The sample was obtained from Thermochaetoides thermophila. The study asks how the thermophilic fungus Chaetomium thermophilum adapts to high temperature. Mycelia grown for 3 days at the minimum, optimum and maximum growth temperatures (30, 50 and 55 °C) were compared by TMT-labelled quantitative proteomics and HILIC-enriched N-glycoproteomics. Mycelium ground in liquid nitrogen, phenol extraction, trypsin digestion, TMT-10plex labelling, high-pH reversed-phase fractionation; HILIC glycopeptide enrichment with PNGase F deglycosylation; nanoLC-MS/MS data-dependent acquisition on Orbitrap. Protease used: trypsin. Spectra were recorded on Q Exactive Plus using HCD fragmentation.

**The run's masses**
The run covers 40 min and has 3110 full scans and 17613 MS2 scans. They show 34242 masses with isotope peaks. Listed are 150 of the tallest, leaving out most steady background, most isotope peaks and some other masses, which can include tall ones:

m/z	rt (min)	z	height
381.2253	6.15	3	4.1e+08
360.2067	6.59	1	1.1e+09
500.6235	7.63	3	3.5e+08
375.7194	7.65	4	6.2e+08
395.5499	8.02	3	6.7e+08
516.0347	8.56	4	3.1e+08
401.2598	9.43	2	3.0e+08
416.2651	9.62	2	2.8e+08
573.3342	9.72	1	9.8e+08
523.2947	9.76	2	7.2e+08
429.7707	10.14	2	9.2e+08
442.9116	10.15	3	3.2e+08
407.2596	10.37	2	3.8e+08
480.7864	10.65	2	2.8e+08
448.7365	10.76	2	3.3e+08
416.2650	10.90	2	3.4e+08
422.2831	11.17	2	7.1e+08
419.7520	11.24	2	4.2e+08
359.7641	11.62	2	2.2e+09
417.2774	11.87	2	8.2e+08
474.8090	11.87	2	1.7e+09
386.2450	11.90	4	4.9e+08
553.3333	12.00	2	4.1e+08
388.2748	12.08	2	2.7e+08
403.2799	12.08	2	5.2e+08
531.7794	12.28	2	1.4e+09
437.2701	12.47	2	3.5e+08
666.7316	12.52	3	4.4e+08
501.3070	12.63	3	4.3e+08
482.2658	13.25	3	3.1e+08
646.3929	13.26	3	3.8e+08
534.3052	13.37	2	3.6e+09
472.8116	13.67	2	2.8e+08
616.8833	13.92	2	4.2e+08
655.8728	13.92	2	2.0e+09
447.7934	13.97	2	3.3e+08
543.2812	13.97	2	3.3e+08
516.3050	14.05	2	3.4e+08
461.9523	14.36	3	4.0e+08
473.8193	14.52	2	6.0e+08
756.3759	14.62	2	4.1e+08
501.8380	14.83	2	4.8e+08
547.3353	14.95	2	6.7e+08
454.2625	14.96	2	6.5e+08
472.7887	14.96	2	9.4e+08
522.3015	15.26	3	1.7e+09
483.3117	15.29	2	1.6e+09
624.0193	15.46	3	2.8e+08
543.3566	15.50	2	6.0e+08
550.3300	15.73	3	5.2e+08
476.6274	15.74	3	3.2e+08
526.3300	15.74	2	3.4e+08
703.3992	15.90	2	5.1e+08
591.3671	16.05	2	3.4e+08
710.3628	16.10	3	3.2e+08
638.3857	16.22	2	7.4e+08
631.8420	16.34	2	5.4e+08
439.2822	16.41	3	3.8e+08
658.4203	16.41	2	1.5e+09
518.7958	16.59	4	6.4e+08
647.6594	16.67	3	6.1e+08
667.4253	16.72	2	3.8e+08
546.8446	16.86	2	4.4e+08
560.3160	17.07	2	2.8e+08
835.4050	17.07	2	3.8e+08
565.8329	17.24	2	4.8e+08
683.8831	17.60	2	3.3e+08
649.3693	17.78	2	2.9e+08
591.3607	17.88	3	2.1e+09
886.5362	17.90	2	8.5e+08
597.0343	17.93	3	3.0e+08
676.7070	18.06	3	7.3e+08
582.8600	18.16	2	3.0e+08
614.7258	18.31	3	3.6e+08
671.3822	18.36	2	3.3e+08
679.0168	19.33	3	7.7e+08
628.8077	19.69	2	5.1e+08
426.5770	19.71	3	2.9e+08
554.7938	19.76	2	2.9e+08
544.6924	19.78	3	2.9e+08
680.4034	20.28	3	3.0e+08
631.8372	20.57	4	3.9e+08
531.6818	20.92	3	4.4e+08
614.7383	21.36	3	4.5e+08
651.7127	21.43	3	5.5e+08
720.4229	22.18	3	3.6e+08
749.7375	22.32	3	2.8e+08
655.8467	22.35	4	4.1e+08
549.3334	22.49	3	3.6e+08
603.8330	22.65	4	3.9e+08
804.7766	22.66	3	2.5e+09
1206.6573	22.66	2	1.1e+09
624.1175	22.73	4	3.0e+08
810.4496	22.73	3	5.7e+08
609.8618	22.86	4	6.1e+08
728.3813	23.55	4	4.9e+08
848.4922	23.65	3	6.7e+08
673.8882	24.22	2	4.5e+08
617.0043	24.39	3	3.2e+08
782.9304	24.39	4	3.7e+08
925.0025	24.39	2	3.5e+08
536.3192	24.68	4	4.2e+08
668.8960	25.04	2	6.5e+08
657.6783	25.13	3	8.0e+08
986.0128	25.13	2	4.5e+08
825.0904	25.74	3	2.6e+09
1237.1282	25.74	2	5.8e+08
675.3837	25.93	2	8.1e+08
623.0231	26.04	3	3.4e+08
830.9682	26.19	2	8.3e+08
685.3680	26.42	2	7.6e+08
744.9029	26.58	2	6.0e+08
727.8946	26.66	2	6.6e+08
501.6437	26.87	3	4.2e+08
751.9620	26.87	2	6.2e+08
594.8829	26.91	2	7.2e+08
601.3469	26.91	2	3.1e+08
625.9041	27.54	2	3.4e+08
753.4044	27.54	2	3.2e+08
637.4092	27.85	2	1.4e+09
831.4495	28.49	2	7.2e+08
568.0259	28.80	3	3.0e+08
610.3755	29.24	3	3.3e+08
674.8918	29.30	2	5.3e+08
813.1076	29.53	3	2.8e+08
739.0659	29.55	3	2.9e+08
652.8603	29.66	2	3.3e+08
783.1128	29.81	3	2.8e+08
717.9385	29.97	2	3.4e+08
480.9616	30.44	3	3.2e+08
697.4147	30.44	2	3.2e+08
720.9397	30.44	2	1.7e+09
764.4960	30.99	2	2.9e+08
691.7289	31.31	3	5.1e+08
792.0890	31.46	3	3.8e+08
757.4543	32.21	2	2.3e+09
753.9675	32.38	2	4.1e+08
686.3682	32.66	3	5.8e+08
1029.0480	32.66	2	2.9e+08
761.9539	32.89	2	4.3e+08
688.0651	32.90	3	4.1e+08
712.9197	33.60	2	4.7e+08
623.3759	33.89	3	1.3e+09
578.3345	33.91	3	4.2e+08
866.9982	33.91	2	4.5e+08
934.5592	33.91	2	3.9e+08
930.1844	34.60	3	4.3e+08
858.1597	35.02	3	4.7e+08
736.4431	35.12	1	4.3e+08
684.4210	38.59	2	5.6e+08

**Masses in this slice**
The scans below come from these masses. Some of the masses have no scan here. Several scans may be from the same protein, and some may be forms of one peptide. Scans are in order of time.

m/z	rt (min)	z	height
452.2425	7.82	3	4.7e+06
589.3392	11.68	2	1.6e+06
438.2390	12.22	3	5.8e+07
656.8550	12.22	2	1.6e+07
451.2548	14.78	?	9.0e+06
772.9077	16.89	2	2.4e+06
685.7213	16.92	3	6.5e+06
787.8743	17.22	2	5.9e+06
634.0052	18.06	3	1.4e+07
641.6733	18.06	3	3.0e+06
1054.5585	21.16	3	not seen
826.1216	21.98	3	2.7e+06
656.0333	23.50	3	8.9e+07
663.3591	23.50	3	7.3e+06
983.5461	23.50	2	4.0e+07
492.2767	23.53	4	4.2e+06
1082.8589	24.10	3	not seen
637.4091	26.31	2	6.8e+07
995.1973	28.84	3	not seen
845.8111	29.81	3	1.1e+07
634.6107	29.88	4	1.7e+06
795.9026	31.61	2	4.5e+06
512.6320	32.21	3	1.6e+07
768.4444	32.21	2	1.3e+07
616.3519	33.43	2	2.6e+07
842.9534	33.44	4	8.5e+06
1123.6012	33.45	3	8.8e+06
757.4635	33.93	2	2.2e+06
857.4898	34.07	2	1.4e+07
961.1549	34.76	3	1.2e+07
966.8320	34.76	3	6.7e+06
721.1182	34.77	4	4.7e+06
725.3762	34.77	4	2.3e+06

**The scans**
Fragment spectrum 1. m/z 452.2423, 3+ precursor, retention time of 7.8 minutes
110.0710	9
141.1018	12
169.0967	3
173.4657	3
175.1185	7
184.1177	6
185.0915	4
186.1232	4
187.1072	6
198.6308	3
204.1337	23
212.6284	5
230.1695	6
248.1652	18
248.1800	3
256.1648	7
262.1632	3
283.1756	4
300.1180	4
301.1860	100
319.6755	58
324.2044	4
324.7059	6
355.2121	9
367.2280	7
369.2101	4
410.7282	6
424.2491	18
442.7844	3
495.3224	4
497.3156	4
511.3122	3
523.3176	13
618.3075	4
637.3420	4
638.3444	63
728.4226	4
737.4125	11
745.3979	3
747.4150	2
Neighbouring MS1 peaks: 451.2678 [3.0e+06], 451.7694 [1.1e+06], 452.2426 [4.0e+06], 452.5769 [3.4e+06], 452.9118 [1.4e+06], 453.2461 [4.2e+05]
Fragment annotation: nothing assigned
Proposed peptides: not identified

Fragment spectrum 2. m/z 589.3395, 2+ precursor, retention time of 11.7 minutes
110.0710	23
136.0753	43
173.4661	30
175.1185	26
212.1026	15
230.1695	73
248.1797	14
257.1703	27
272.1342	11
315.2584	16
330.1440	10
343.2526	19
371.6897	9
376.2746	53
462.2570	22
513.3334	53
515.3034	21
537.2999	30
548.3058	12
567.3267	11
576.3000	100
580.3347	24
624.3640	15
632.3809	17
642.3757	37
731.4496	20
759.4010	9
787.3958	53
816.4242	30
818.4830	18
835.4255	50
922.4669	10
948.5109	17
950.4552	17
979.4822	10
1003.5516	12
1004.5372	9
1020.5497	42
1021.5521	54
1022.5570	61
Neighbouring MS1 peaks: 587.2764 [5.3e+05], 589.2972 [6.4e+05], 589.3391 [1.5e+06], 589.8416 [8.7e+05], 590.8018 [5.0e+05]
Fragment annotation: y1 = 175.1185, whole tag = 230.1695, y2-NH3 = 272.1342, a1 = 315.2584, b1 = 343.2526, precursor-H2O^2+ = 580.3347, b4 = 632.3809, b5 = 731.4496, b6 = 818.4830, y8 = 835.4255, b8 = 1003.5516
Proposed peptides:
1. (+229.16)-ISTTVSANR - 99%
From: ATP-dependent DNA helicase II subunit 2 (CTHT_0025310, G0S5X9, Chaetomium thermophilum)

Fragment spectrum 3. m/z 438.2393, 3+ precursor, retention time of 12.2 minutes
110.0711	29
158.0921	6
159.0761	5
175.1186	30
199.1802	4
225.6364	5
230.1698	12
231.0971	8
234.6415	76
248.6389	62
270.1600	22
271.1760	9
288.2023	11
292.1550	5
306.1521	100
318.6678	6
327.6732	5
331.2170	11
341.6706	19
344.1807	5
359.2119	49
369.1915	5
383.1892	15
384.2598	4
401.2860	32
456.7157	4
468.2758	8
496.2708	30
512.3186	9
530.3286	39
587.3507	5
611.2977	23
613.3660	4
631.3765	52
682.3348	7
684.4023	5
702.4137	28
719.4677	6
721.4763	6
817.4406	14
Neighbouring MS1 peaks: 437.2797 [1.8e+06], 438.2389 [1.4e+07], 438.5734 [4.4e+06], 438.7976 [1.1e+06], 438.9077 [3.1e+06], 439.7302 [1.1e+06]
Fragment annotation: imm(H) = 110.0711, y1-NH3 = 158.0921, y1 = 175.1186, whole tag = 230.1698, internal TE = 231.0971, b2^2+ = 248.6389, y2-NH3 = 271.1760, y2 = 288.2023, b3^2+ = 306.1521, a1 = 331.2170, b4^2+ = 341.6706, internal TEL = 344.1807, b1 = 359.2119, b5-H2O^2+ = 383.1892, y3-NH3 = 384.2598, y3 = 401.2860, b6^2+ = 456.7157, a2 = 468.2758, b2 = 496.2708, y4-H2O = 512.3186, y4 = 530.3286, b3 = 611.2977, y5-H2O = 613.3660, y5 = 631.3765, b4 = 682.3348, y6-H2O = 684.4023, y6 = 702.4137, y7 = 817.4406
Proposed peptides:
1. (+229.16)-EHDATELIR - 99%
From: S-formylglutathione hydrolase (CTHT_0070110, G0SHI2, Chaetomium thermophilum)

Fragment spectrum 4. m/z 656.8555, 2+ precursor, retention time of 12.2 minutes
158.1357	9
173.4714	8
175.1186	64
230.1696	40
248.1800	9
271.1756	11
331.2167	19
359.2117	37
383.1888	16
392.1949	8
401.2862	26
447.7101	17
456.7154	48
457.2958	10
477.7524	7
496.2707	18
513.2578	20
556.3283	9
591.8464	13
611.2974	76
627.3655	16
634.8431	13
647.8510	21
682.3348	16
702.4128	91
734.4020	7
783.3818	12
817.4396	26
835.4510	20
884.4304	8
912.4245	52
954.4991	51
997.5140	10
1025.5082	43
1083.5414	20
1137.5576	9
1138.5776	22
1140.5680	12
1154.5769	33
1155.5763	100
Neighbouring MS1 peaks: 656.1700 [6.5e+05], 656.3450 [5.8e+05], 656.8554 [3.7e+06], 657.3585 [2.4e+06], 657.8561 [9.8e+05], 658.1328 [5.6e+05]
Same neutral mass as scan 3, at another charge and at about the same time. The peaks in common include scan 3's b2, b3, b4, b6^2+, y1, y3, y6 and y7.
Fragment annotation: y1 = 175.1186, whole tag = 230.1696, y2-NH3 = 271.1756, a1 = 331.2167, b1 = 359.2117, b5-H2O^2+ = 383.1888, b5^2+ = 392.1949, y3 = 401.2862, b6-H2O^2+ = 447.7101, b6^2+ = 456.7154, y8^2+ = 477.7524, b2 = 496.2707, b7^2+ = 513.2578, b3 = 611.2974, precursor-H2O^2+ = 647.8510, b4 = 682.3348, y6 = 702.4128, b5 = 783.3818, y7 = 817.4396, a6 = 884.4304, b6 = 912.4245, y8 = 954.4991, a7 = 997.5140, b7 = 1025.5082
Proposed peptides:
1. (+229.16)-EHDATELIR - 99%
From: S-formylglutathione hydrolase (CTHT_0070110, G0SHI2, Chaetomium thermophilum)

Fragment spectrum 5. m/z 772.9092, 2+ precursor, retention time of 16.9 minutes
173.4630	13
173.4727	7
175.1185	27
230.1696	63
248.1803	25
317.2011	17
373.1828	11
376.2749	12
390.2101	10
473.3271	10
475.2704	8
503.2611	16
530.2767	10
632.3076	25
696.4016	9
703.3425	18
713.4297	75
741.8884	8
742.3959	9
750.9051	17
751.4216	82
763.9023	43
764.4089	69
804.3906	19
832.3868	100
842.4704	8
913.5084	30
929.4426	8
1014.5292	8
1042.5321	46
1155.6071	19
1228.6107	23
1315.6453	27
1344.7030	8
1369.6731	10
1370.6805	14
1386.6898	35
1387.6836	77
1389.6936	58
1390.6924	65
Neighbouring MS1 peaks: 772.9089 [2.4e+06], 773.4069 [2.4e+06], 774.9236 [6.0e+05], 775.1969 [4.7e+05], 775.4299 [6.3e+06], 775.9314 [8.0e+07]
Fragment annotation: y1 = 175.1185, whole tag = 230.1696, b1 = 317.2011, y4-NH3 = 373.1828, y4 = 390.2101, a3 = 475.2704, b3 = 503.2611, b4 = 632.3076, y7-NH3 = 696.4016, b5 = 703.3425, y7 = 713.4297, precursor-H2O^2+ = 763.9023, precursor-H2O^2+ isotope = 764.4089, a6 = 804.3906, b6 = 832.3868, y8 = 842.4704, y9 = 913.5084, b7 = 929.4426, a8 = 1014.5292, b8 = 1042.5321, b9 = 1155.6071, y12 = 1228.6107
Proposed peptides:
1. (+229.16)-SGEEAEPLLGGTR - 99%
From: DUF803 domain-containing protein (CTHT_0012840, G0S199, Chaetomium thermophilum)

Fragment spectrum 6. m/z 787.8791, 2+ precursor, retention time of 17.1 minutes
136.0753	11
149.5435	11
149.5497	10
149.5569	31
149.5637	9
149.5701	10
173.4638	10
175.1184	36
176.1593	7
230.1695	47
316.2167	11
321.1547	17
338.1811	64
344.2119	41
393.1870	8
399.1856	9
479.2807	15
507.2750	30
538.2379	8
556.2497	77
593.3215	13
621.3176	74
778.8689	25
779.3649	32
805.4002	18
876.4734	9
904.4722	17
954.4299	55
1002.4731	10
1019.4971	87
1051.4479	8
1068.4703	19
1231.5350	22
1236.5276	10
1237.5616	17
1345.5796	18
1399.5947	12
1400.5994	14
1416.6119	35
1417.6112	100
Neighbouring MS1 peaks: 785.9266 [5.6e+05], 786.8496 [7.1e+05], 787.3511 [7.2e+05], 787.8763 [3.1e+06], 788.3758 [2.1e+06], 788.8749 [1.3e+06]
Fragment annotation: imm(Y) = 136.0753, y1 = 175.1184, whole tag = 230.1695, a1 = 316.2167, y2-NH3 = 321.1547, y2 = 338.1811, b1 = 344.2119, internal PSVD = 399.1856, a2 = 479.2807, b2 = 507.2750, y3-H2O = 538.2379, y3 = 556.2497, a3 = 593.3215, b3 = 621.3176, precursor-H2O^2+ = 778.8689, precursor-NH3^2+ = 779.3649, b5 = 805.4002, a6 = 876.4734, b6 = 904.4722, y7 = 954.4299, b7-NH3 = 1002.4731, b7 = 1019.4971, y8-NH3 = 1051.4479, y8 = 1068.4703, y9 = 1231.5350, b8 = 1237.5616
Proposed peptides:
1. (+229.16)-NYNPSVDW(+31.99)YR - 90%
From: lytic cellulose monooxygenase (C4-dehydrogenating) (CTHT_0025030, G0S5P8, Chaetomium thermophilum)

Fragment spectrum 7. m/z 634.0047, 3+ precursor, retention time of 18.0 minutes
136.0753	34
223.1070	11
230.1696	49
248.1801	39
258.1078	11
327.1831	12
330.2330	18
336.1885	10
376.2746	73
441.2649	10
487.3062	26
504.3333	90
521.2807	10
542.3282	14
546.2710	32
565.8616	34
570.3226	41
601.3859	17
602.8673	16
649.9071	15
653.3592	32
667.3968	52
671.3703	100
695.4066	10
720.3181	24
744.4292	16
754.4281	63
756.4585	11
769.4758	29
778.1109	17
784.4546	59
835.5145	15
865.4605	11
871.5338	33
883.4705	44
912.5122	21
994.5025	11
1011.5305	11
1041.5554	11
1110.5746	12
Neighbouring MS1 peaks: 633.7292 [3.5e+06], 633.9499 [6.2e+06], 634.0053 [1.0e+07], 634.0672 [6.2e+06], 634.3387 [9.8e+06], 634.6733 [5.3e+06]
Fragment annotation: nothing assigned
Proposed peptides: unidentified

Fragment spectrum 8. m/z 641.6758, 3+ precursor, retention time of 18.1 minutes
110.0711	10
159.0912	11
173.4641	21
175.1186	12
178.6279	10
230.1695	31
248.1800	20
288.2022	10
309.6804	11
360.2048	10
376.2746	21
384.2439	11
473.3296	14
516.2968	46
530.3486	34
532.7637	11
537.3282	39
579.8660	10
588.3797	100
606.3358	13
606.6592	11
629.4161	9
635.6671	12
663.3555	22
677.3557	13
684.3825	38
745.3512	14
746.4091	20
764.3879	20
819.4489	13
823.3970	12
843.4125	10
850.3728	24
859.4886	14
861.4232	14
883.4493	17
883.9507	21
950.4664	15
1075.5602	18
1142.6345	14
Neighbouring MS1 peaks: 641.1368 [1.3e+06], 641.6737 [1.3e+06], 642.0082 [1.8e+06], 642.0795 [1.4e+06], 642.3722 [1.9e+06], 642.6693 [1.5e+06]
Fragment annotation: imm(H) = 110.0711, y1 = 175.1186, whole tag = 230.1695, y2 = 288.2022, b4^2+ = 309.6804, b5^2+ = 360.2048, b2 = 384.2439, b8^2+ = 532.7637, precursor-H2O^3+ = 635.6671, y6 = 746.4091, y7 = 859.4886, y9 = 1075.5602
Proposed peptides:
1. (+229.16)-GPPHTESELSIEEIR - 90%
From: DUF3824 domain-containing protein (CTHT_0009960, G0S0G7, Chaetomium thermophilum)

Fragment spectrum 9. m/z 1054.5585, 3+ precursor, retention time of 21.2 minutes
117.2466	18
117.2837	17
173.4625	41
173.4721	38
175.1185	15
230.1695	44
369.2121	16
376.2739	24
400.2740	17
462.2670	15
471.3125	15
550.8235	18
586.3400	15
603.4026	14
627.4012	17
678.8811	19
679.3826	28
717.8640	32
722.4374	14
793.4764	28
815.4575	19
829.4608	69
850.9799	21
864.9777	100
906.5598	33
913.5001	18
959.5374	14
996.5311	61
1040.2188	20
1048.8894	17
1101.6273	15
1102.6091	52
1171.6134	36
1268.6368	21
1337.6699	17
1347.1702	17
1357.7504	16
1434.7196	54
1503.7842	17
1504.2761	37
Fragment annotation: whole tag = 230.1695, y1 = 376.2739, b8^2+ = 550.8235, b9^2+ = 586.3400, y3 = 603.4026, b11^2+ = 678.8811, b11^2+ isotope = 679.3826, b4 = 722.4374, b5 = 793.4764, b6 = 906.5598, y7 = 1101.6273
Proposed peptides:
1. (+229.16)-HEIIALHGAANPN(+0.98)GAQAYPQC(+57.02)INIK(+229.16) at M+2 - 60%
2. (+229.16)-HEIIALHGAAN(+0.98)PNGAQAYPQC(+57.02)INIK(+229.16) at M+2 - 15%
3. (+229.16)-HEIIALHGAANPNGAQAYPQ(+0.98)C(+57.02)INIK(+229.16) at M+2 - 5%
From: lytic cellulose monooxygenase (C4-dehydrogenating) (CTHT_0025030, G0S5P8, Chaetomium thermophilum)

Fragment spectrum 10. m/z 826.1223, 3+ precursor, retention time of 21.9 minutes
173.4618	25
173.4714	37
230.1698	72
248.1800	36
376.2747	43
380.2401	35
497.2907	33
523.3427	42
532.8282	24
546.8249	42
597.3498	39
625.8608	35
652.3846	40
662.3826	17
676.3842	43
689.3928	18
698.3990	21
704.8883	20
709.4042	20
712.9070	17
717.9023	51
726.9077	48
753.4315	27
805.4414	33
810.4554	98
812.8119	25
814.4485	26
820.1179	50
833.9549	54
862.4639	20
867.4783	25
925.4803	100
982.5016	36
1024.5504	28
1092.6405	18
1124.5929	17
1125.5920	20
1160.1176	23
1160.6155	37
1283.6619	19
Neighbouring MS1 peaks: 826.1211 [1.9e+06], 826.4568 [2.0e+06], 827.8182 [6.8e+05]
Fragment annotation: whole tag = 230.1698, y1 = 376.2747, b2^2+ = 380.2401, b4^2+ = 497.2907, y2 = 523.3427, b5^2+ = 546.8249, b6^2+ = 597.3498, b7^2+ = 625.8608, y3 = 652.3846, b8^2+ = 676.3842, b9-H2O^2+ = 717.9023, b9^2+ = 726.9077, y4 = 753.4315, y5 = 810.4554, precursor-H2O^3+ = 820.1179, b11^2+ = 833.9549, b12^2+ = 862.4639, y6 = 925.4803, y7 = 1024.5504, b5 = 1092.6405, y8 = 1125.5920, y10 = 1283.6619
Proposed peptides:
1. (+229.16)-K(+229.16)D(+57.02)FSVTGTTVDGTEFK(+229.16) - 90%
From: Putative woronin body protein (CTHT_0014000, G0S1L2, Chaetomium thermophilum)

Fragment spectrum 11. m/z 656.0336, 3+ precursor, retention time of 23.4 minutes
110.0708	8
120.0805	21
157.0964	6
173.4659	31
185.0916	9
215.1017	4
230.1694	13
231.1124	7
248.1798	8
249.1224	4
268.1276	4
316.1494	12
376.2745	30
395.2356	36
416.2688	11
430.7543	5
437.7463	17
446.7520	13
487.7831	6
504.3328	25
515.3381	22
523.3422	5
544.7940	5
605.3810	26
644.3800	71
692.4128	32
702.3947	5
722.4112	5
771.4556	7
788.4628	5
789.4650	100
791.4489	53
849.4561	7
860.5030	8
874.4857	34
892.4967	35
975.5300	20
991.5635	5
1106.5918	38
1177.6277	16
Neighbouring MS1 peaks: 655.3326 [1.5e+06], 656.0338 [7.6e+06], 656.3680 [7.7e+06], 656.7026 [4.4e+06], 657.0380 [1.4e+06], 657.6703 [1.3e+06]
Fragment annotation: imm(F) = 120.0805, internal PS-CO = 157.0964, internal PS = 185.0916, internal VD = 215.1017, whole tag = 230.1694, internal FT-H2O = 231.1124, internal FT = 249.1224, internal TVD = 316.1494, y1 = 376.2745, y5^2+ = 395.2356, b2 = 416.2688, y6^2+ = 430.7543, y2 = 504.3328, b3 = 515.3381, y3 = 605.3810, b4 = 644.3800, y4 = 692.4128, y5-H2O = 771.4556, y5 = 789.4650, b5 = 791.4489, y6 = 860.5030, b6-H2O = 874.4857, b6 = 892.4967, y7 = 975.5300, b7 = 991.5635, b8 = 1106.5918, b9 = 1177.6277
Proposed peptides:
1. (+229.16)-SVVEFTVDAPSTQK(+229.16) - 99%
From: Putative woronin body protein (CTHT_0014000, G0S1L2, Chaetomium thermophilum)

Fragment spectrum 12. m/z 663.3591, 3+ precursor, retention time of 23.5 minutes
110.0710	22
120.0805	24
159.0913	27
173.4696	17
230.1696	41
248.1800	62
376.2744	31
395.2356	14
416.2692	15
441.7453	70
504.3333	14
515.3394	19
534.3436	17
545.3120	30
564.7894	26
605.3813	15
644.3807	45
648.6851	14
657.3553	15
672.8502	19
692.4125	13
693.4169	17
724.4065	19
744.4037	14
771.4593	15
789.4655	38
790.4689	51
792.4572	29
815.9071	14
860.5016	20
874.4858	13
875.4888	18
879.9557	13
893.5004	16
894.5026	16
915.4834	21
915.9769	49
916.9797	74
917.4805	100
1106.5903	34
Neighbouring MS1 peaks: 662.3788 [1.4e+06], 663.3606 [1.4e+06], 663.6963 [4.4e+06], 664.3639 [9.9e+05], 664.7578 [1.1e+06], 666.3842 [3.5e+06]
Relative to scan 11, the neutral mass is about 21.98 Da heavier. Shared peaks include scan 11's b4, y1, y2, y3, y4, y5, y5^2+ and y6.
Fragment annotation: imm(F) = 120.0805, whole tag = 230.1696, y1 = 376.2744, y5^2+ = 395.2356, b2 = 416.2692, y2 = 504.3333, b3 = 515.3394, y3 = 605.3813, b4 = 644.3807, precursor-H2O^3+ = 657.3553, y10^2+ = 672.8502, y4 = 692.4125, y5-H2O = 771.4593, y5 = 789.4655, y6 = 860.5016, b6-H2O = 874.4858
Proposed peptides:
1. (+229.16)-SVVEFTVDAPSTQK(+229.16) and a sodium ion in place of a proton (+21.982 Da), position not fixed by the fragments - 90%
From: Putative woronin body protein (CTHT_0014000, G0S1L2, Chaetomium thermophilum)

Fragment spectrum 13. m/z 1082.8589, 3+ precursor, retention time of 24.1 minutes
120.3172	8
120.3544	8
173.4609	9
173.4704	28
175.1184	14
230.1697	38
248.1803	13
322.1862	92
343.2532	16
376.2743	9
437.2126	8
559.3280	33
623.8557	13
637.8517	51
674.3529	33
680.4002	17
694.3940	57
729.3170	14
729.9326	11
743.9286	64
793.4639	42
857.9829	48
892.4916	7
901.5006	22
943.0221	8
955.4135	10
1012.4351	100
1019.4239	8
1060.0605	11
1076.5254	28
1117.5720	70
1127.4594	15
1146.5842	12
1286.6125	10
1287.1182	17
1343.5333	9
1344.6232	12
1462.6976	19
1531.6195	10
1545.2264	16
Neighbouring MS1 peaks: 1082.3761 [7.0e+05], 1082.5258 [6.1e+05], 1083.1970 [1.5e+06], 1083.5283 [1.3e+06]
Fragment annotation: y1 = 175.1184, whole tag = 230.1697, y2 = 322.1862, b1 = 343.2532, y3 = 437.2126, b3 = 559.3280, b7^2+ = 637.8517, b4 = 674.3529, b8^2+ = 694.3940, y5 = 729.3170, b9^2+ = 743.9286, b10^2+ = 793.4639, b11^2+ = 857.9829, b12-H2O^2+ = 892.4916, b12^2+ = 901.5006, b13-H2O^2+ = 943.0221, y7 = 955.4135, y8 = 1012.4351, b15^2+ = 1060.0605, precursor-H2O^3+ = 1076.5254, b16^2+ = 1117.5720, y9 = 1127.4594, y20^2+ = 1286.6125, y20^2+ isotope = 1287.1182, y11 = 1343.5333, b22^2+ = 1462.6976, y13 = 1531.6195
Proposed peptides:
1. (+229.16)-LTDDNK(+229.16)EIVVESTSEDGPEYEDFR at M+1 - 99%
From: Cofilin (CTHT_0006070, G0RYB2, Chaetomium thermophilum)

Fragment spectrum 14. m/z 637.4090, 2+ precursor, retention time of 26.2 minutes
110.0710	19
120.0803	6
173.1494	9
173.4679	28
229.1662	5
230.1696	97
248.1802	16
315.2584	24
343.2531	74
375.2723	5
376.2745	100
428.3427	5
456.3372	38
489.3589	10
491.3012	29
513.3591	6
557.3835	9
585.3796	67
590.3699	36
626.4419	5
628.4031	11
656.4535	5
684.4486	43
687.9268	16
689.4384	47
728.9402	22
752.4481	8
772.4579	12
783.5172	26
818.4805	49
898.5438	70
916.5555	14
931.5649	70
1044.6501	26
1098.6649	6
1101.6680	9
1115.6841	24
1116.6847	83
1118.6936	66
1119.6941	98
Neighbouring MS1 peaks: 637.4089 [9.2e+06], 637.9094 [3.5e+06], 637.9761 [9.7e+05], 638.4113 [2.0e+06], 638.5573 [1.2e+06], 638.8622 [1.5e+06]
Fragment annotation: whole tag = 230.1696, a1 = 315.2584, b1 = 343.2531, y1 = 376.2745, a2 = 428.3427, b2 = 456.3372, y2 = 491.3012, a3 = 557.3835, b3 = 585.3796, y3 = 590.3699, precursor-H2O^2+ = 628.4031, a4 = 656.4535, b4 = 684.4486, y4 = 689.4384, b5 = 783.5172, y5 = 818.4805, b6 = 898.5438, y6 = 931.5649
Proposed peptides:
1. (+229.16)-LLEVVDK(+229.16) - 99%
From: Peroxisomal hydratase-dehydrogenase-epimerase (CTHT_0039010, G0S3V4, Chaetomium thermophilum)

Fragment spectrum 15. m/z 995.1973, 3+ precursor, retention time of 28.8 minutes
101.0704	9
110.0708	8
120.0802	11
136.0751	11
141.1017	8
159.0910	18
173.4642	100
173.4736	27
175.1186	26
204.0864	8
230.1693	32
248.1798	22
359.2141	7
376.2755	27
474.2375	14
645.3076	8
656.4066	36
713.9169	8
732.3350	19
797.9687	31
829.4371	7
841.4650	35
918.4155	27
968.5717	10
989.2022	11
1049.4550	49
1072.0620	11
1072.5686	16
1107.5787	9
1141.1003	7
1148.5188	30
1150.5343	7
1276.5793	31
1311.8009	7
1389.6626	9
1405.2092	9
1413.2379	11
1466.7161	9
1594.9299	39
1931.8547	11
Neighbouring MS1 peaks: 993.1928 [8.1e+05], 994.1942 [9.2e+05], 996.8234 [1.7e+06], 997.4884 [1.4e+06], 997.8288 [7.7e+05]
Fragment annotation: imm(Q) = 101.0704, imm(H) = 110.0708, imm(Y) = 136.0751, imm(W) = 159.0910, y1 = 175.1186, whole tag = 230.1693, b1 = 359.2141, b2 = 474.2375, b4 = 645.3076, y9^2+ = 656.4066, y10^2+ = 713.9169, b5 = 732.3350, y12^2+ = 797.9687, y7 = 841.4650, b6 = 918.4155, precursor-H2O^3+ = 989.2022, b7 = 1049.4550, b15^2+ = 1072.0620, b15^2+ isotope = 1072.5686, b8 = 1148.5188, b9 = 1276.5793, y9 = 1311.8009, b10 = 1389.6626, y12 = 1594.9299
Proposed peptides:
1. (+229.16)-EN(+0.98)GNSWMVQIPADLK(+229.16)PGHYVLR - 99%
From: lytic cellulose monooxygenase (C4-dehydrogenating) (CTHT_0025030, G0S5P8, Chaetomium thermophilum)

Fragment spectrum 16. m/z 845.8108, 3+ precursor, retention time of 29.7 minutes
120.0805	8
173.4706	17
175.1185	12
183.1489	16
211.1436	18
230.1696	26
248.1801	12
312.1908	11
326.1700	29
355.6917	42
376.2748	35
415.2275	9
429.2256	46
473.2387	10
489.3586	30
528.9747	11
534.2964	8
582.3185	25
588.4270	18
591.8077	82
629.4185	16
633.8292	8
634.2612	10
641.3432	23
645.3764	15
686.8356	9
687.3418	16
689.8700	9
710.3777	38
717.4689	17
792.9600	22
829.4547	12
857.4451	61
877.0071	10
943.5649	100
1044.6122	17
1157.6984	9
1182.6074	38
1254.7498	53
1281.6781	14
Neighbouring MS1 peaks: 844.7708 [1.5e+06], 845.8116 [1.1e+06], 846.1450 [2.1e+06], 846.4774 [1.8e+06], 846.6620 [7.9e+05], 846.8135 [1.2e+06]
Fragment annotation: imm(F) = 120.0805, internal PI-CO = 183.1489, internal PI = 211.1436, whole tag = 230.1696, internal PLT = 312.1908, internal PID = 326.1700, b5^2+ = 355.6917, y1 = 376.2748, b6^2+ = 429.2256, internal FPID = 473.2387, y2 = 489.3586, b8^2+ = 534.2964, b4 = 582.3185, y3 = 588.4270, b9^2+ = 591.8077, b10^2+ = 641.3432, b11^2+ = 689.8700, b5 = 710.3777, y4 = 717.4689, a6 = 829.4547, b6 = 857.4451, y6 = 943.5649, y7 = 1044.6122, y8 = 1157.6984, b9 = 1182.6074, y9 = 1254.7498, b10 = 1281.6781
Proposed peptides:
1. (+229.16)-TGGHQFPIDVPLTPEEVLK(+229.16) - 99%
From: Peroxisomal hydratase-dehydrogenase-epimerase (CTHT_0039010, G0S3V4, Chaetomium thermophilum)

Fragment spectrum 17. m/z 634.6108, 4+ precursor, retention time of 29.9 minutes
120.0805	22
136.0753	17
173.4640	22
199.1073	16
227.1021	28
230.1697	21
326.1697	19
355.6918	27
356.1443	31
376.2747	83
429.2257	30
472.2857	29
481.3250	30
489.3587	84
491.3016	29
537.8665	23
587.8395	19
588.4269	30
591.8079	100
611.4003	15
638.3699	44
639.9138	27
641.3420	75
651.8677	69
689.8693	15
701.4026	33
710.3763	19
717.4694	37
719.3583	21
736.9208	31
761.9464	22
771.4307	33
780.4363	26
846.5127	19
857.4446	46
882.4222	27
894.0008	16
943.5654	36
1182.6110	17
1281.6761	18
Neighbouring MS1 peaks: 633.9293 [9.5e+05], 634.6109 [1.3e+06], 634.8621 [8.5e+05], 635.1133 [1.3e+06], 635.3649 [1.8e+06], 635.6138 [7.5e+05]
Same neutral mass as scan 16, at another charge and at about the same time. Shared peaks include scan 16's b10, b10^2+, b11^2+, y1, y2, y3, y4 and y6.
Fragment annotation: imm(F) = 120.0805, internal TP = 199.1073, internal PE = 227.1021, whole tag = 230.1697, internal PID = 326.1697, b5^2+ = 355.6918, internal PEE = 356.1443, y1 = 376.2747, b6^2+ = 429.2257, y6^2+ = 472.2857, y2 = 489.3587, y3 = 588.4269, b9^2+ = 591.8079, b10^2+ = 641.3420, b11^2+ = 689.8693, b5 = 710.3763, y4 = 717.4694, y5 = 846.5127, b6 = 857.4446, y6 = 943.5654, b9 = 1182.6110, b10 = 1281.6761
Proposed peptides:
1. (+229.16)-TGGHQFPIDVPLTPEEVLK(+229.16) - 99%
From: Peroxisomal hydratase-dehydrogenase-epimerase (CTHT_0039010, G0S3V4, Chaetomium thermophilum)

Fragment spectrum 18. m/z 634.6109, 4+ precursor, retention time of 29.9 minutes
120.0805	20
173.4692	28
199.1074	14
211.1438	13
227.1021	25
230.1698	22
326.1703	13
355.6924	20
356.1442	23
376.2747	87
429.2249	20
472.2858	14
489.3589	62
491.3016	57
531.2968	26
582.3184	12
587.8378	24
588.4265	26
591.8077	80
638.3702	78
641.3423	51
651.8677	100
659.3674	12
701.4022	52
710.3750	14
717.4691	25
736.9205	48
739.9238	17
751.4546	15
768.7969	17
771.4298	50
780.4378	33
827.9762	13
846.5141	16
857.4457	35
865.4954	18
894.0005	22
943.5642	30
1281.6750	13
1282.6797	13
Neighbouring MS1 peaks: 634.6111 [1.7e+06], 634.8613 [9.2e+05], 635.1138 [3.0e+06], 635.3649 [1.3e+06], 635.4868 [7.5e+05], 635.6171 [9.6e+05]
The same precursor as scan 17 and at about the same time. The peaks in common include that scan's b10^2+, y1, y2, y3, y4, y5, y6 and y6^2+.
Fragment annotation: imm(F) = 120.0805, internal TP = 199.1074, internal PI = 211.1438, internal PE = 227.1021, whole tag = 230.1698, internal PID = 326.1703, b5^2+ = 355.6924, internal PEE = 356.1442, y1 = 376.2747, b6^2+ = 429.2249, y6^2+ = 472.2858, y2 = 489.3589, b4 = 582.3184, y3 = 588.4265, b9^2+ = 591.8077, b10^2+ = 641.3423, b5 = 710.3750, y4 = 717.4691, y5 = 846.5141, b6 = 857.4457, y6 = 943.5642, b10 = 1281.6750, b10 isotope = 1282.6797
Proposed peptides:
1. (+229.16)-TGGHQFPIDVPLTPEEVLK(+229.16) - 99%
From: Peroxisomal hydratase-dehydrogenase-epimerase (CTHT_0039010, G0S3V4, Chaetomium thermophilum)

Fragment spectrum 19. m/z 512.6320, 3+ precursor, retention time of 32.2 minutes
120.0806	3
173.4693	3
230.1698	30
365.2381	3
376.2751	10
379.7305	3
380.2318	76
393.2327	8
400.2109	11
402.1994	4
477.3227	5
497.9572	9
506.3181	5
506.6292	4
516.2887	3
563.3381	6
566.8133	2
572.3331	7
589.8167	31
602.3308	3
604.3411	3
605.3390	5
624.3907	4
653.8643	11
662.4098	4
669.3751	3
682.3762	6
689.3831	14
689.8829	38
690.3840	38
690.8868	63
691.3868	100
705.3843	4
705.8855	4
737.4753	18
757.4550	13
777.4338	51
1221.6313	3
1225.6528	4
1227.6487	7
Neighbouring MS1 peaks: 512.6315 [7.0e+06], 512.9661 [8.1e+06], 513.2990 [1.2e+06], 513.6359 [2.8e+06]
Fragment annotation: imm(F) = 120.0806, whole tag = 230.1698, a1 = 365.2381, y1 = 376.2751, b1 = 393.2327, y2 = 477.3227, b2 = 506.3181, precursor-H2O^3+ = 506.6292, b3 = 563.3381, y8^2+ = 572.3331, y3 = 624.3907, b4 = 662.4098, y4 = 737.4753
Proposed peptides:
1. (+229.16)-YLGVDLFTK(+229.16), carrying a sodium ion in place of a proton (+21.982 Da) at an undetermined site - 40%
From: Putative woronin body protein (CTHT_0014000, G0S1L2, Chaetomium thermophilum), if the peptide is right

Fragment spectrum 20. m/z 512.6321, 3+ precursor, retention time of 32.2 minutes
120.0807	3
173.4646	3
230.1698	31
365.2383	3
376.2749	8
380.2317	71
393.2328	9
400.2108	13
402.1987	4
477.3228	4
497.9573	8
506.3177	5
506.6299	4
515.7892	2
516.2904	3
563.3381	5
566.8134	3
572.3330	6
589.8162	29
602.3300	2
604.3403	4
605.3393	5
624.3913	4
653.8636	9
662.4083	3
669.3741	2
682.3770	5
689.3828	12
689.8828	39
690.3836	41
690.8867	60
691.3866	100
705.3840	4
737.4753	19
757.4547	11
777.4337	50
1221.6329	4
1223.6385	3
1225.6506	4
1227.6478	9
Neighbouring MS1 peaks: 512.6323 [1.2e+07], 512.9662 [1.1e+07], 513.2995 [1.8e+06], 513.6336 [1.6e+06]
Fragment annotation: imm(F) = 120.0807, whole tag = 230.1698, a1 = 365.2383, y1 = 376.2749, b1 = 393.2328, y2 = 477.3228, b2 = 506.3177, precursor-H2O^3+ = 506.6299, y7^2+ = 515.7892, b3 = 563.3381, y8^2+ = 572.3330, y3 = 624.3913, b4 = 662.4083, y4 = 737.4753
Proposed peptides:
1. (+229.16)-YLGVDLFTK(+229.16) with a sodium ion in place of a proton (+21.982 Da); the site is not settled - 40%
From: Putative woronin body protein (CTHT_0014000, G0S1L2, Chaetomium thermophilum), if the peptide is right

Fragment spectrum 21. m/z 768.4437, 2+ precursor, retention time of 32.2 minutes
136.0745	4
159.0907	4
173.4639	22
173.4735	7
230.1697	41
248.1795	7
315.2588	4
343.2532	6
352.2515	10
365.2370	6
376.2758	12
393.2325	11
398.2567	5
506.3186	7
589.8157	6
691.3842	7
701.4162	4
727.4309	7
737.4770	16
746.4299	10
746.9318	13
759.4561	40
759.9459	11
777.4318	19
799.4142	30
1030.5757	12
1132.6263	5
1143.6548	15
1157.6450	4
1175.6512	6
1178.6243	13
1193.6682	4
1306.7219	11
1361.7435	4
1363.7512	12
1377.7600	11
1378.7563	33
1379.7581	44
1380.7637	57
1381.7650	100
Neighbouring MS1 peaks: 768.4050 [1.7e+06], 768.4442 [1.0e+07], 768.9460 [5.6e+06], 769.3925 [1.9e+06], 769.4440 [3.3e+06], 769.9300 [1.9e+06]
Fragment annotation: imm(Y) = 136.0745, whole tag = 230.1697, a1 = 365.2370, y1 = 376.2758, b1 = 393.2325, b2 = 506.3186, y4 = 737.4770, b5 = 799.4142, y7 = 1030.5757, y8 = 1143.6548
Proposed peptides:
1. (+229.16)-YLGVDLFTK(+229.16), carrying a sodium ion in place of a proton (+21.982 Da) at an undetermined site - 90%
From: Putative woronin body protein (CTHT_0014000, G0S1L2, Chaetomium thermophilum)

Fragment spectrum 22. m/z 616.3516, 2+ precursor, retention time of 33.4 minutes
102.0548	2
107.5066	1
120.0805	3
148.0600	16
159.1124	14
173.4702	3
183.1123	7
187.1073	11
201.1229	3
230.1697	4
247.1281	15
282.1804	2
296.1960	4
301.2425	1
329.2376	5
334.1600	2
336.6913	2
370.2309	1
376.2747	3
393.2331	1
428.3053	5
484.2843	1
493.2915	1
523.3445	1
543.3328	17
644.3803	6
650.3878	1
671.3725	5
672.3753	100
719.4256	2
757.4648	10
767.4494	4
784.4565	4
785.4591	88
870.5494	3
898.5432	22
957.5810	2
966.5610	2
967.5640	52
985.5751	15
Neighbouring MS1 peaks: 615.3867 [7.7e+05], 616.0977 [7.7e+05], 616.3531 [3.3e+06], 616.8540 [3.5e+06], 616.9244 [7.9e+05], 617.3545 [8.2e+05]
Fragment annotation: imm(E) = 102.0548, y1 = 148.0600, internal SV-CO = 159.1124, internal LS-H2O = 183.1123, internal SV = 187.1073, internal LS = 201.1229, whole tag = 230.1697, y2 = 247.1281, a1 = 301.2425, b1 = 329.2376, y3 = 334.1600, b2 = 428.3053, b3 = 543.3328, a4 = 644.3803, b4 = 672.3753, a5 = 757.4648, b5-H2O = 767.4494, b5 = 785.4591, a6 = 870.5494, b6 = 898.5432, a7 = 957.5810, b7-H2O = 967.5640, b7 = 985.5751
Proposed peptides:
1. (+229.16)-VVDEILSVE - 99%
From: ADP-ribosylhydrolase ARH3 (CTHT_0064750, G0SG22, Chaetomium thermophilum)

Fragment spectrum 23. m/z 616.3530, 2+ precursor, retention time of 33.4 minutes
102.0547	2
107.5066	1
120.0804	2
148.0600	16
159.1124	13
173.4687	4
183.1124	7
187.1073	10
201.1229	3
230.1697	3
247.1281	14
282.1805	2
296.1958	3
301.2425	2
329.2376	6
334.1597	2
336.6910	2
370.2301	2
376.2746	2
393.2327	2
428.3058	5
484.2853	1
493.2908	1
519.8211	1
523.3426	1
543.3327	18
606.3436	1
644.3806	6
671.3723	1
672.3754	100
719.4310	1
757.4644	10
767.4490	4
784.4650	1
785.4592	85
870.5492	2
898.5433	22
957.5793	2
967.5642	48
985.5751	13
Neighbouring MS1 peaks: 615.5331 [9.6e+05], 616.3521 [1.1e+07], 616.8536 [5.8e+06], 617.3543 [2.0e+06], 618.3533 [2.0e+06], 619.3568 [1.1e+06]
Same precursor as scan 22 and at about the same time. Shared peaks include scan 22's b3, b4, b5, b6, b7, y1, y2 and y3.
Fragment annotation: imm(E) = 102.0547, y1 = 148.0600, internal SV-CO = 159.1124, internal LS-H2O = 183.1124, internal SV = 187.1073, internal LS = 201.1229, whole tag = 230.1697, y2 = 247.1281, a1 = 301.2425, b1 = 329.2376, y3 = 334.1597, b2 = 428.3058, b3 = 543.3327, a4 = 644.3806, b4 = 672.3754, a5 = 757.4644, b5-H2O = 767.4490, b5 = 785.4592, a6 = 870.5492, b6 = 898.5433, a7 = 957.5793, b7-H2O = 967.5642, b7 = 985.5751
Proposed peptides:
1. (+229.16)-VVDEILSVE - 99%
From: ADP-ribosylhydrolase ARH3 (CTHT_0064750, G0SG22, Chaetomium thermophilum)

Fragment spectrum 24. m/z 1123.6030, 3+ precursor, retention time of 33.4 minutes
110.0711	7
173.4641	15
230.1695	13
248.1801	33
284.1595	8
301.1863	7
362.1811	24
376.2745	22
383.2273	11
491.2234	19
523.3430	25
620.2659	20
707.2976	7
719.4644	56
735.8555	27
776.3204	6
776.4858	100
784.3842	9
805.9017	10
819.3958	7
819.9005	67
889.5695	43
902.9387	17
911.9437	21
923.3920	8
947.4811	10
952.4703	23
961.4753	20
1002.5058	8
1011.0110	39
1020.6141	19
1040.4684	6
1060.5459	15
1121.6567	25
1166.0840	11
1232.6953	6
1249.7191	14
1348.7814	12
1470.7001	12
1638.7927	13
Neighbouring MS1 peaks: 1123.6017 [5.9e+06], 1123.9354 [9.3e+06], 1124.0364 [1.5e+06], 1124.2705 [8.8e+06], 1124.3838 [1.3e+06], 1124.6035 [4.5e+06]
Fragment annotation: imm(H) = 110.0711, whole tag = 230.1695, internal PSV = 284.1595, y1 = 376.2745, internal PSVV = 383.2273, y2 = 523.3430, y4 = 719.4644, b11^2+ = 735.8555, y5 = 776.4858, b12^2+ = 784.3842, b13^2+ = 819.9005, y6 = 889.5695, b15-H2O^2+ = 902.9387, b15^2+ = 911.9437, b16-H2O^2+ = 952.4703, b16^2+ = 961.4753, b17-NH3^2+ = 1002.5058, b17^2+ = 1011.0110, y7 = 1020.6141, b18^2+ = 1060.5459, y8 = 1121.6567, b20-H2O^2+ = 1166.0840, y9-NH3 = 1232.6953, y9 = 1249.7191, y10 = 1348.7814, b11 = 1470.7001, b13 = 1638.7927
Proposed peptides:
1. (+229.16)-QLHEESSFVSN(-17.03)PAPSVVVQTMLGPVFK(+229.16) - 40%
2. (+229.16)-Q(-17.03)LHEESSFVSNPAPSVVVQTMLGPVFK(+229.16) - 25%
Positional isomers that this scan does not fully resolve.
From: Putative woronin body protein (CTHT_0014000, G0S1L2, Chaetomium thermophilum), if the peptide is right

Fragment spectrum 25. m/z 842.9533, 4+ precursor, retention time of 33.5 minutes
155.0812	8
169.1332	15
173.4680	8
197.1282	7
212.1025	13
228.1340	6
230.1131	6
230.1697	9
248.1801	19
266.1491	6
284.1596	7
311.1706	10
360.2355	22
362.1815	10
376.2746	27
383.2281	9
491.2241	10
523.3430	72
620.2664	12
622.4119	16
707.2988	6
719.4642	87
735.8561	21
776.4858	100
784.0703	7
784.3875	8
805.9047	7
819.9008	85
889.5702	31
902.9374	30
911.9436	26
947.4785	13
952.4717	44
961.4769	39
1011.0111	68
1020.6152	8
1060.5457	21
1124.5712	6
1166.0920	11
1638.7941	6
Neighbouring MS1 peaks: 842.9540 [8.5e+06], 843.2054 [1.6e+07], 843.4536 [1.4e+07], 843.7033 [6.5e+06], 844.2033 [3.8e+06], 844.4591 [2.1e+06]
Fragment annotation: internal GP = 155.0812, internal PV-CO = 169.1332, internal PV = 197.1282, internal QT-H2O = 212.1025, internal VQ = 228.1340, internal QT = 230.1131, whole tag = 230.1697, internal PAP = 266.1491, internal PSV = 284.1596, y4^2+ = 360.2355, y1 = 376.2746, internal PSVV = 383.2281, y2 = 523.3430, y3 = 622.4119, y4 = 719.4642, b11^2+ = 735.8561, y5 = 776.4858, b12^2+ = 784.3875, b13^2+ = 819.9008, y6 = 889.5702, b15-H2O^2+ = 902.9374, b15^2+ = 911.9436, b16-H2O^2+ = 952.4717, b16^2+ = 961.4769, b17^2+ = 1011.0111, y7 = 1020.6152, b18^2+ = 1060.5457, b19^2+ = 1124.5712, b20-H2O^2+ = 1166.0920, b13 = 1638.7941
Proposed peptides:
1. (+229.16)-QLHEESSFVSN(-17.03)PAPSVVVQTMLGPVFK(+229.16) - 40%
2. (+229.16)-Q(-17.03)LHEESSFVSNPAPSVVVQTMLGPVFK(+229.16) - 30%
Positional isomers that this scan does not fully resolve.
From: Putative woronin body protein (CTHT_0014000, G0S1L2, Chaetomium thermophilum), if the peptide is right

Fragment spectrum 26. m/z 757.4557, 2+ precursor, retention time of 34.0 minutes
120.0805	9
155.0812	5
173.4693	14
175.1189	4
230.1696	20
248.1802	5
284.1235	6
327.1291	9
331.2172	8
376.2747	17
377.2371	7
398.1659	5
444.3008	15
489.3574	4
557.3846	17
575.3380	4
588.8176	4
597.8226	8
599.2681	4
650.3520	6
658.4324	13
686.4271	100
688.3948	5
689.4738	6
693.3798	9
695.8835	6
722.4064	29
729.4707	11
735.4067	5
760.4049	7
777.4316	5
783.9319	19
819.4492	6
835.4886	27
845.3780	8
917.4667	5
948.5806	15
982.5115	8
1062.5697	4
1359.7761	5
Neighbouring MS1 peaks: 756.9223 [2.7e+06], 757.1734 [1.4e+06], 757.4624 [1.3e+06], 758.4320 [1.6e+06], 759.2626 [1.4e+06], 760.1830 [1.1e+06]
Fragment annotation: imm(F) = 120.0805, whole tag = 230.1696, y1 = 376.2747, b5 = 777.4316, y5-NH3 = 835.4886
Proposed peptides:
1. (+229.16)-YLGVDLFTK(+229.16) - 90%
From: Putative woronin body protein (CTHT_0014000, G0S1L2, Chaetomium thermophilum)

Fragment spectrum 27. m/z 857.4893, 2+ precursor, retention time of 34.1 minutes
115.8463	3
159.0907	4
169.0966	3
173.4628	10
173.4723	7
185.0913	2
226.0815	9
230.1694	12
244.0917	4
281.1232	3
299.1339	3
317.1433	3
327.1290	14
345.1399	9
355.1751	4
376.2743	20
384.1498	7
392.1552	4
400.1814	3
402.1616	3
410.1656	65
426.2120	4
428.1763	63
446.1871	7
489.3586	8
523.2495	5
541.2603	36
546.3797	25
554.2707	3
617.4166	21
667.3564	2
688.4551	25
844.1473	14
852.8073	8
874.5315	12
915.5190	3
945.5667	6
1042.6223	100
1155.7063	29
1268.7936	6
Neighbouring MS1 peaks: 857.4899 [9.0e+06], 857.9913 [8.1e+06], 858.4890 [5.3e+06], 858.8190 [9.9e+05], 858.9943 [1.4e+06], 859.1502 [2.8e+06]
Fragment annotation: imm(W) = 159.0907, internal PA = 169.0966, b2-H2O = 226.0815, whole tag = 230.1694, b2 = 244.0917, a3 = 317.1433, b3-H2O = 327.1290, b3 = 345.1399, internal PAW = 355.1751, y1 = 376.2743, internal PAWA = 426.2120, b4-H2O = 428.1763, b4 = 446.1871, y2 = 489.3586, b5-H2O = 541.2603, y3 = 546.3797, internal PAWAAG = 554.2707, y4 = 617.4166, y5 = 688.4551, y6 = 874.5315, y7 = 945.5667, y8 = 1042.6223, y9 = 1155.7063, y10 = 1268.7936
Proposed peptides:
1. (+42.01)-SNTTILPAWAAGLK(+229.16) - 99%
From: ER membrane protein complex subunit 4 (CTHT_0039480, G0S4A5, Chaetomium thermophilum)

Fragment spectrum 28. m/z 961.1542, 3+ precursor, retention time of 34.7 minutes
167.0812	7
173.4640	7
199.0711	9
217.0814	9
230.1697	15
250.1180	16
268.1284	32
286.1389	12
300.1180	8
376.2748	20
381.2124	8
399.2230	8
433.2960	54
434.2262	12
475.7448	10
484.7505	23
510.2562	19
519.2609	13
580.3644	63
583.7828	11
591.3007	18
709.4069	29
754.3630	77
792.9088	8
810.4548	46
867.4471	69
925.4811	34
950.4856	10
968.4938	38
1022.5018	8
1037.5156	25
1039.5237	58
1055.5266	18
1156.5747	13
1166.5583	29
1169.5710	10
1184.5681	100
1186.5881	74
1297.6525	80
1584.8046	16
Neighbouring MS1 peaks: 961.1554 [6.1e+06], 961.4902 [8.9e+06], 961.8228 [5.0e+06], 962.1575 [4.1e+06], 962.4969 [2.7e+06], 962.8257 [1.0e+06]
Fragment annotation: internal SE-H2O = 199.0711, internal SE = 217.0814, whole tag = 230.1697, internal PST-H2O = 268.1284, internal PST = 286.1389, y1 = 376.2748, internal LPST = 399.2230, y2 = 433.2960, y3 = 580.3644, b3 = 591.3007, y4 = 709.4069, b4 = 754.3630, y12^2+ = 792.9088, y5 = 810.4548, b5 = 867.4471, y6 = 925.4811, b6-H2O = 950.4856, b6 = 968.4938, y7-NH3 = 1022.5018, b7-H2O = 1037.5156, y7 = 1039.5237, b7 = 1055.5266, a8 = 1156.5747, b8-H2O = 1166.5583, y8-NH3 = 1169.5710, b8 = 1184.5681, y8 = 1186.5881, b9 = 1297.6525, y12 = 1584.8046
Proposed peptides:
1. (+229.16)-METYLTSELPSTLFNDTEFGK(+229.16) - 99%
From: S-formylglutathione hydrolase (CTHT_0070110, G0SHI2, Chaetomium thermophilum)

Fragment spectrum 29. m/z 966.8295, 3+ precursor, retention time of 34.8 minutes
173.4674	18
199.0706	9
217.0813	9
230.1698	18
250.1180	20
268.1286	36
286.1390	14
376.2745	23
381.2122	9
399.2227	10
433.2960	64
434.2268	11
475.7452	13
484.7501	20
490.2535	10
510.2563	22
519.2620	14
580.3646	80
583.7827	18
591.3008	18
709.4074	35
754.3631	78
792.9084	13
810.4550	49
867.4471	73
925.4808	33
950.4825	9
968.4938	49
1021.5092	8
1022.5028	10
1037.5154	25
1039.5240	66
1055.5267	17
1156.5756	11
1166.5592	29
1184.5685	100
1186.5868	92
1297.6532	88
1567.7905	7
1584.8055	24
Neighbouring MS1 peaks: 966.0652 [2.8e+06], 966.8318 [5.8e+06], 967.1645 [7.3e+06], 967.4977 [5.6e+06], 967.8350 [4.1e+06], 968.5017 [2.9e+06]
Fragment annotation: internal SE-H2O = 199.0706, internal SE = 217.0813, whole tag = 230.1698, y1 = 376.2745, y2 = 433.2960, b2 = 490.2535, y3 = 580.3646, b3 = 591.3008, y4 = 709.4074, b4 = 754.3631, y5 = 810.4550, b5 = 867.4471, y6 = 925.4808, b6-H2O = 950.4825, b6 = 968.4938, y7-H2O = 1021.5092, y7-NH3 = 1022.5028, b7-H2O = 1037.5154, y7 = 1039.5240, b7 = 1055.5267, a8 = 1156.5756, b8-H2O = 1166.5592, b8 = 1184.5685, y8 = 1186.5868, b9 = 1297.6532
Proposed peptides:
1. (+229.16)-METYLTSELP(+15.99)STLFNDTEFGK(+229.16) at M+1 - 90%
From: S-formylglutathione hydrolase (CTHT_0070110, G0SHI2, Chaetomium thermophilum)

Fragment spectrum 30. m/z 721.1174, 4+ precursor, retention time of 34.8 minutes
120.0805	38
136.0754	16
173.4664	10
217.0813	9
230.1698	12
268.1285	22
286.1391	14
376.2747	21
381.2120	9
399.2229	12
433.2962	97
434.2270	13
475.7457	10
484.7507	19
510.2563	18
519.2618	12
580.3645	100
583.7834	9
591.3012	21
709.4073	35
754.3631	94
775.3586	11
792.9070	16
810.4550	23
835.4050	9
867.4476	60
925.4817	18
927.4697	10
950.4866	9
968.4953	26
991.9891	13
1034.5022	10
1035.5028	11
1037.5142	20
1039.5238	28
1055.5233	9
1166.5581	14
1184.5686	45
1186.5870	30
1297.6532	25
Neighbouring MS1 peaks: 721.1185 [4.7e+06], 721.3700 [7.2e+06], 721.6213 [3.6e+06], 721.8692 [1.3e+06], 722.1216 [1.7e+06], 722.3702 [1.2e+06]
The same neutral mass as scan 28, at another charge and at about the same time. Recurring here: that scan's y2, y3, y4, y5, y6, y7, y8 and y12^2+.
Fragment annotation: imm(F) = 120.0805, imm(Y) = 136.0754, internal SE = 217.0813, whole tag = 230.1698, internal PST-H2O = 268.1285, internal PST = 286.1391, y1 = 376.2747, internal LPST = 399.2229, y2 = 433.2962, y3 = 580.3645, b3 = 591.3012, y4 = 709.4073, b4 = 754.3631, y12^2+ = 792.9070, y5 = 810.4550, b5 = 867.4476, y6 = 925.4817, b6-H2O = 950.4866, b6 = 968.4953, b7-H2O = 1037.5142, y7 = 1039.5238, b7 = 1055.5233, b8-H2O = 1166.5581, b8 = 1184.5686, y8 = 1186.5870, b9 = 1297.6532
Proposed peptides:
1. (+229.16)-METYLTSELPSTLFNDTEFGK(+229.16) - 99%
From: S-formylglutathione hydrolase (CTHT_0070110, G0SHI2, Chaetomium thermophilum)

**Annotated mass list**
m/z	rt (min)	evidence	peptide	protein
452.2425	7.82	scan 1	no label	-
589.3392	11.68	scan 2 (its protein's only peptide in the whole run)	(+229.16)-ISTTVSANR	ATP-dependent DNA helicase II subunit 2 (G0S5X9) (rests on one peptide)
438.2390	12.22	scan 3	(+229.16)-EHDATELIR	S-formylglutathione hydrolase (G0SHI2)
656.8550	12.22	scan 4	(+229.16)-EHDATELIR	S-formylglutathione hydrolase (G0SHI2)
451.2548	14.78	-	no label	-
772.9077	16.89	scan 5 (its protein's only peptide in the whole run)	(+229.16)-SGEEAEPLLGGTR	DUF803 domain-containing protein (G0S199) (rests on one peptide)
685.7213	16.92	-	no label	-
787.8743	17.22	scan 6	(+229.16)-NYNPSVDW(+31.99)YR	lytic cellulose monooxygenase (C4-dehydrogenating) (G0S5P8)
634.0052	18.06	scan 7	no label	-
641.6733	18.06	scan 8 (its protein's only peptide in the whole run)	(+229.16)-GPPHTESELSIEEIR	DUF3824 domain-containing protein (G0S0G7) (rests on one peptide)
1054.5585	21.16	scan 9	(+229.16)-HEIIALHGAANPN(+0.98)GAQAYPQC(+57.02)INIK(+229.16) at M+2 (uncertain)	lytic cellulose monooxygenase (C4-dehydrogenating) (G0S5P8)
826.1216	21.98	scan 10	(+229.16)-K(+229.16)D(+57.02)FSVTGTTVDGTEFK(+229.16)	Putative woronin body protein (G0S1L2)
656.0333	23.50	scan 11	(+229.16)-SVVEFTVDAPSTQK(+229.16)	Putative woronin body protein (G0S1L2)
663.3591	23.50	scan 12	(+229.16)-SVVEFTVDAPSTQK(+229.16) + a sodium ion in place of a proton (+21.982 Da) (site open)	Putative woronin body protein (G0S1L2)
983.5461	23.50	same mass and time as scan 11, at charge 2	(+229.16)-SVVEFTVDAPSTQK(+229.16)	Putative woronin body protein (G0S1L2)
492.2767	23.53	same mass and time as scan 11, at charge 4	(+229.16)-SVVEFTVDAPSTQK(+229.16)	Putative woronin body protein (G0S1L2)
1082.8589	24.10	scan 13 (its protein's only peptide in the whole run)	(+229.16)-LTDDNK(+229.16)EIVVESTSEDGPEYEDFR at M+1	Cofilin (G0RYB2) (rests on one peptide)
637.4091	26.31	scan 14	(+229.16)-LLEVVDK(+229.16)	Peroxisomal hydratase-dehydrogenase-epimerase (G0S3V4)
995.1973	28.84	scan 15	(+229.16)-EN(+0.98)GNSWMVQIPADLK(+229.16)PGHYVLR	lytic cellulose monooxygenase (C4-dehydrogenating) (G0S5P8)
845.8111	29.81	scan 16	(+229.16)-TGGHQFPIDVPLTPEEVLK(+229.16)	Peroxisomal hydratase-dehydrogenase-epimerase (G0S3V4)
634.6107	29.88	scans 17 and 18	(+229.16)-TGGHQFPIDVPLTPEEVLK(+229.16)	Peroxisomal hydratase-dehydrogenase-epimerase (G0S3V4)
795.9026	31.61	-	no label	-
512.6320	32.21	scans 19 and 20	(+229.16)-YLGVDLFTK(+229.16) with a sodium ion in place of a proton (+21.982 Da) (unlocalised) (only a guess)	Putative woronin body protein (G0S1L2), if the peptide is right
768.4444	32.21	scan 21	(+229.16)-YLGVDLFTK(+229.16), carrying a sodium ion in place of a proton (+21.982 Da) at an undetermined site	Putative woronin body protein (G0S1L2)
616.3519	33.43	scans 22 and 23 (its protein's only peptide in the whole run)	(+229.16)-VVDEILSVE	ADP-ribosylhydrolase ARH3 (G0SG22) (rests on one peptide)
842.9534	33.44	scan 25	(+229.16)-QLHEESSFVSN(-17.03)PAPSVVVQTMLGPVFK(+229.16) (only a guess)	Putative woronin body protein (G0S1L2), if the peptide is right
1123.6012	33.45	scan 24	(+229.16)-QLHEESSFVSN(-17.03)PAPSVVVQTMLGPVFK(+229.16) (only a guess)	Putative woronin body protein (G0S1L2), if the peptide is right
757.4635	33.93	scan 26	(+229.16)-YLGVDLFTK(+229.16)	Putative woronin body protein (G0S1L2)
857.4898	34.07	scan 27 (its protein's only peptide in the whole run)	(+42.01)-SNTTILPAWAAGLK(+229.16)	ER membrane protein complex subunit 4 (G0S4A5) (rests on one peptide)
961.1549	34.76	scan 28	(+229.16)-METYLTSELPSTLFNDTEFGK(+229.16)	S-formylglutathione hydrolase (G0SHI2)
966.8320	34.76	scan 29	(+229.16)-METYLTSELP(+15.99)STLFNDTEFGK(+229.16) at M+1	S-formylglutathione hydrolase (G0SHI2)
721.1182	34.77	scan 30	(+229.16)-METYLTSELPSTLFNDTEFGK(+229.16)	S-formylglutathione hydrolase (G0SHI2)
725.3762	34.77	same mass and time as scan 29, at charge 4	(+229.16)-METYLTSELP(+15.99)STLFNDTEFGK(+229.16) at M+1	S-formylglutathione hydrolase (G0SHI2)

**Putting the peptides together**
- Scans 3, 4, 28, 29 and 30: 2 peptides of S-formylglutathione hydrolase (CTHT_0070110, G0SHI2, Chaetomium thermophilum). These scans cover residues 125-145 and 211-219 of its 297 residues.
- Scans 6, 9 and 15: 3 peptides of lytic cellulose monooxygenase (C4-dehydrogenating) (CTHT_0025030, G0S5P8, Chaetomium thermophilum). These scans cover residues 37-46 and 156-202 of its 346 residues.
- Scans 10, 11, 12, 21 and 26: 3 peptides of Putative woronin body protein (CTHT_0014000, G0S1L2, Chaetomium thermophilum). These scans cover residues 219-234, 264-277 and 419-427 of its 527 residues. Scans 19, 20, 24 and 25 may belong here too.
- Scans 14, 16, 17 and 18: 2 peptides of Peroxisomal hydratase-dehydrogenase-epimerase (CTHT_0039010, G0S3V4, Chaetomium thermophilum). These scans cover residues 547-565 and 714-720 of its 892 residues.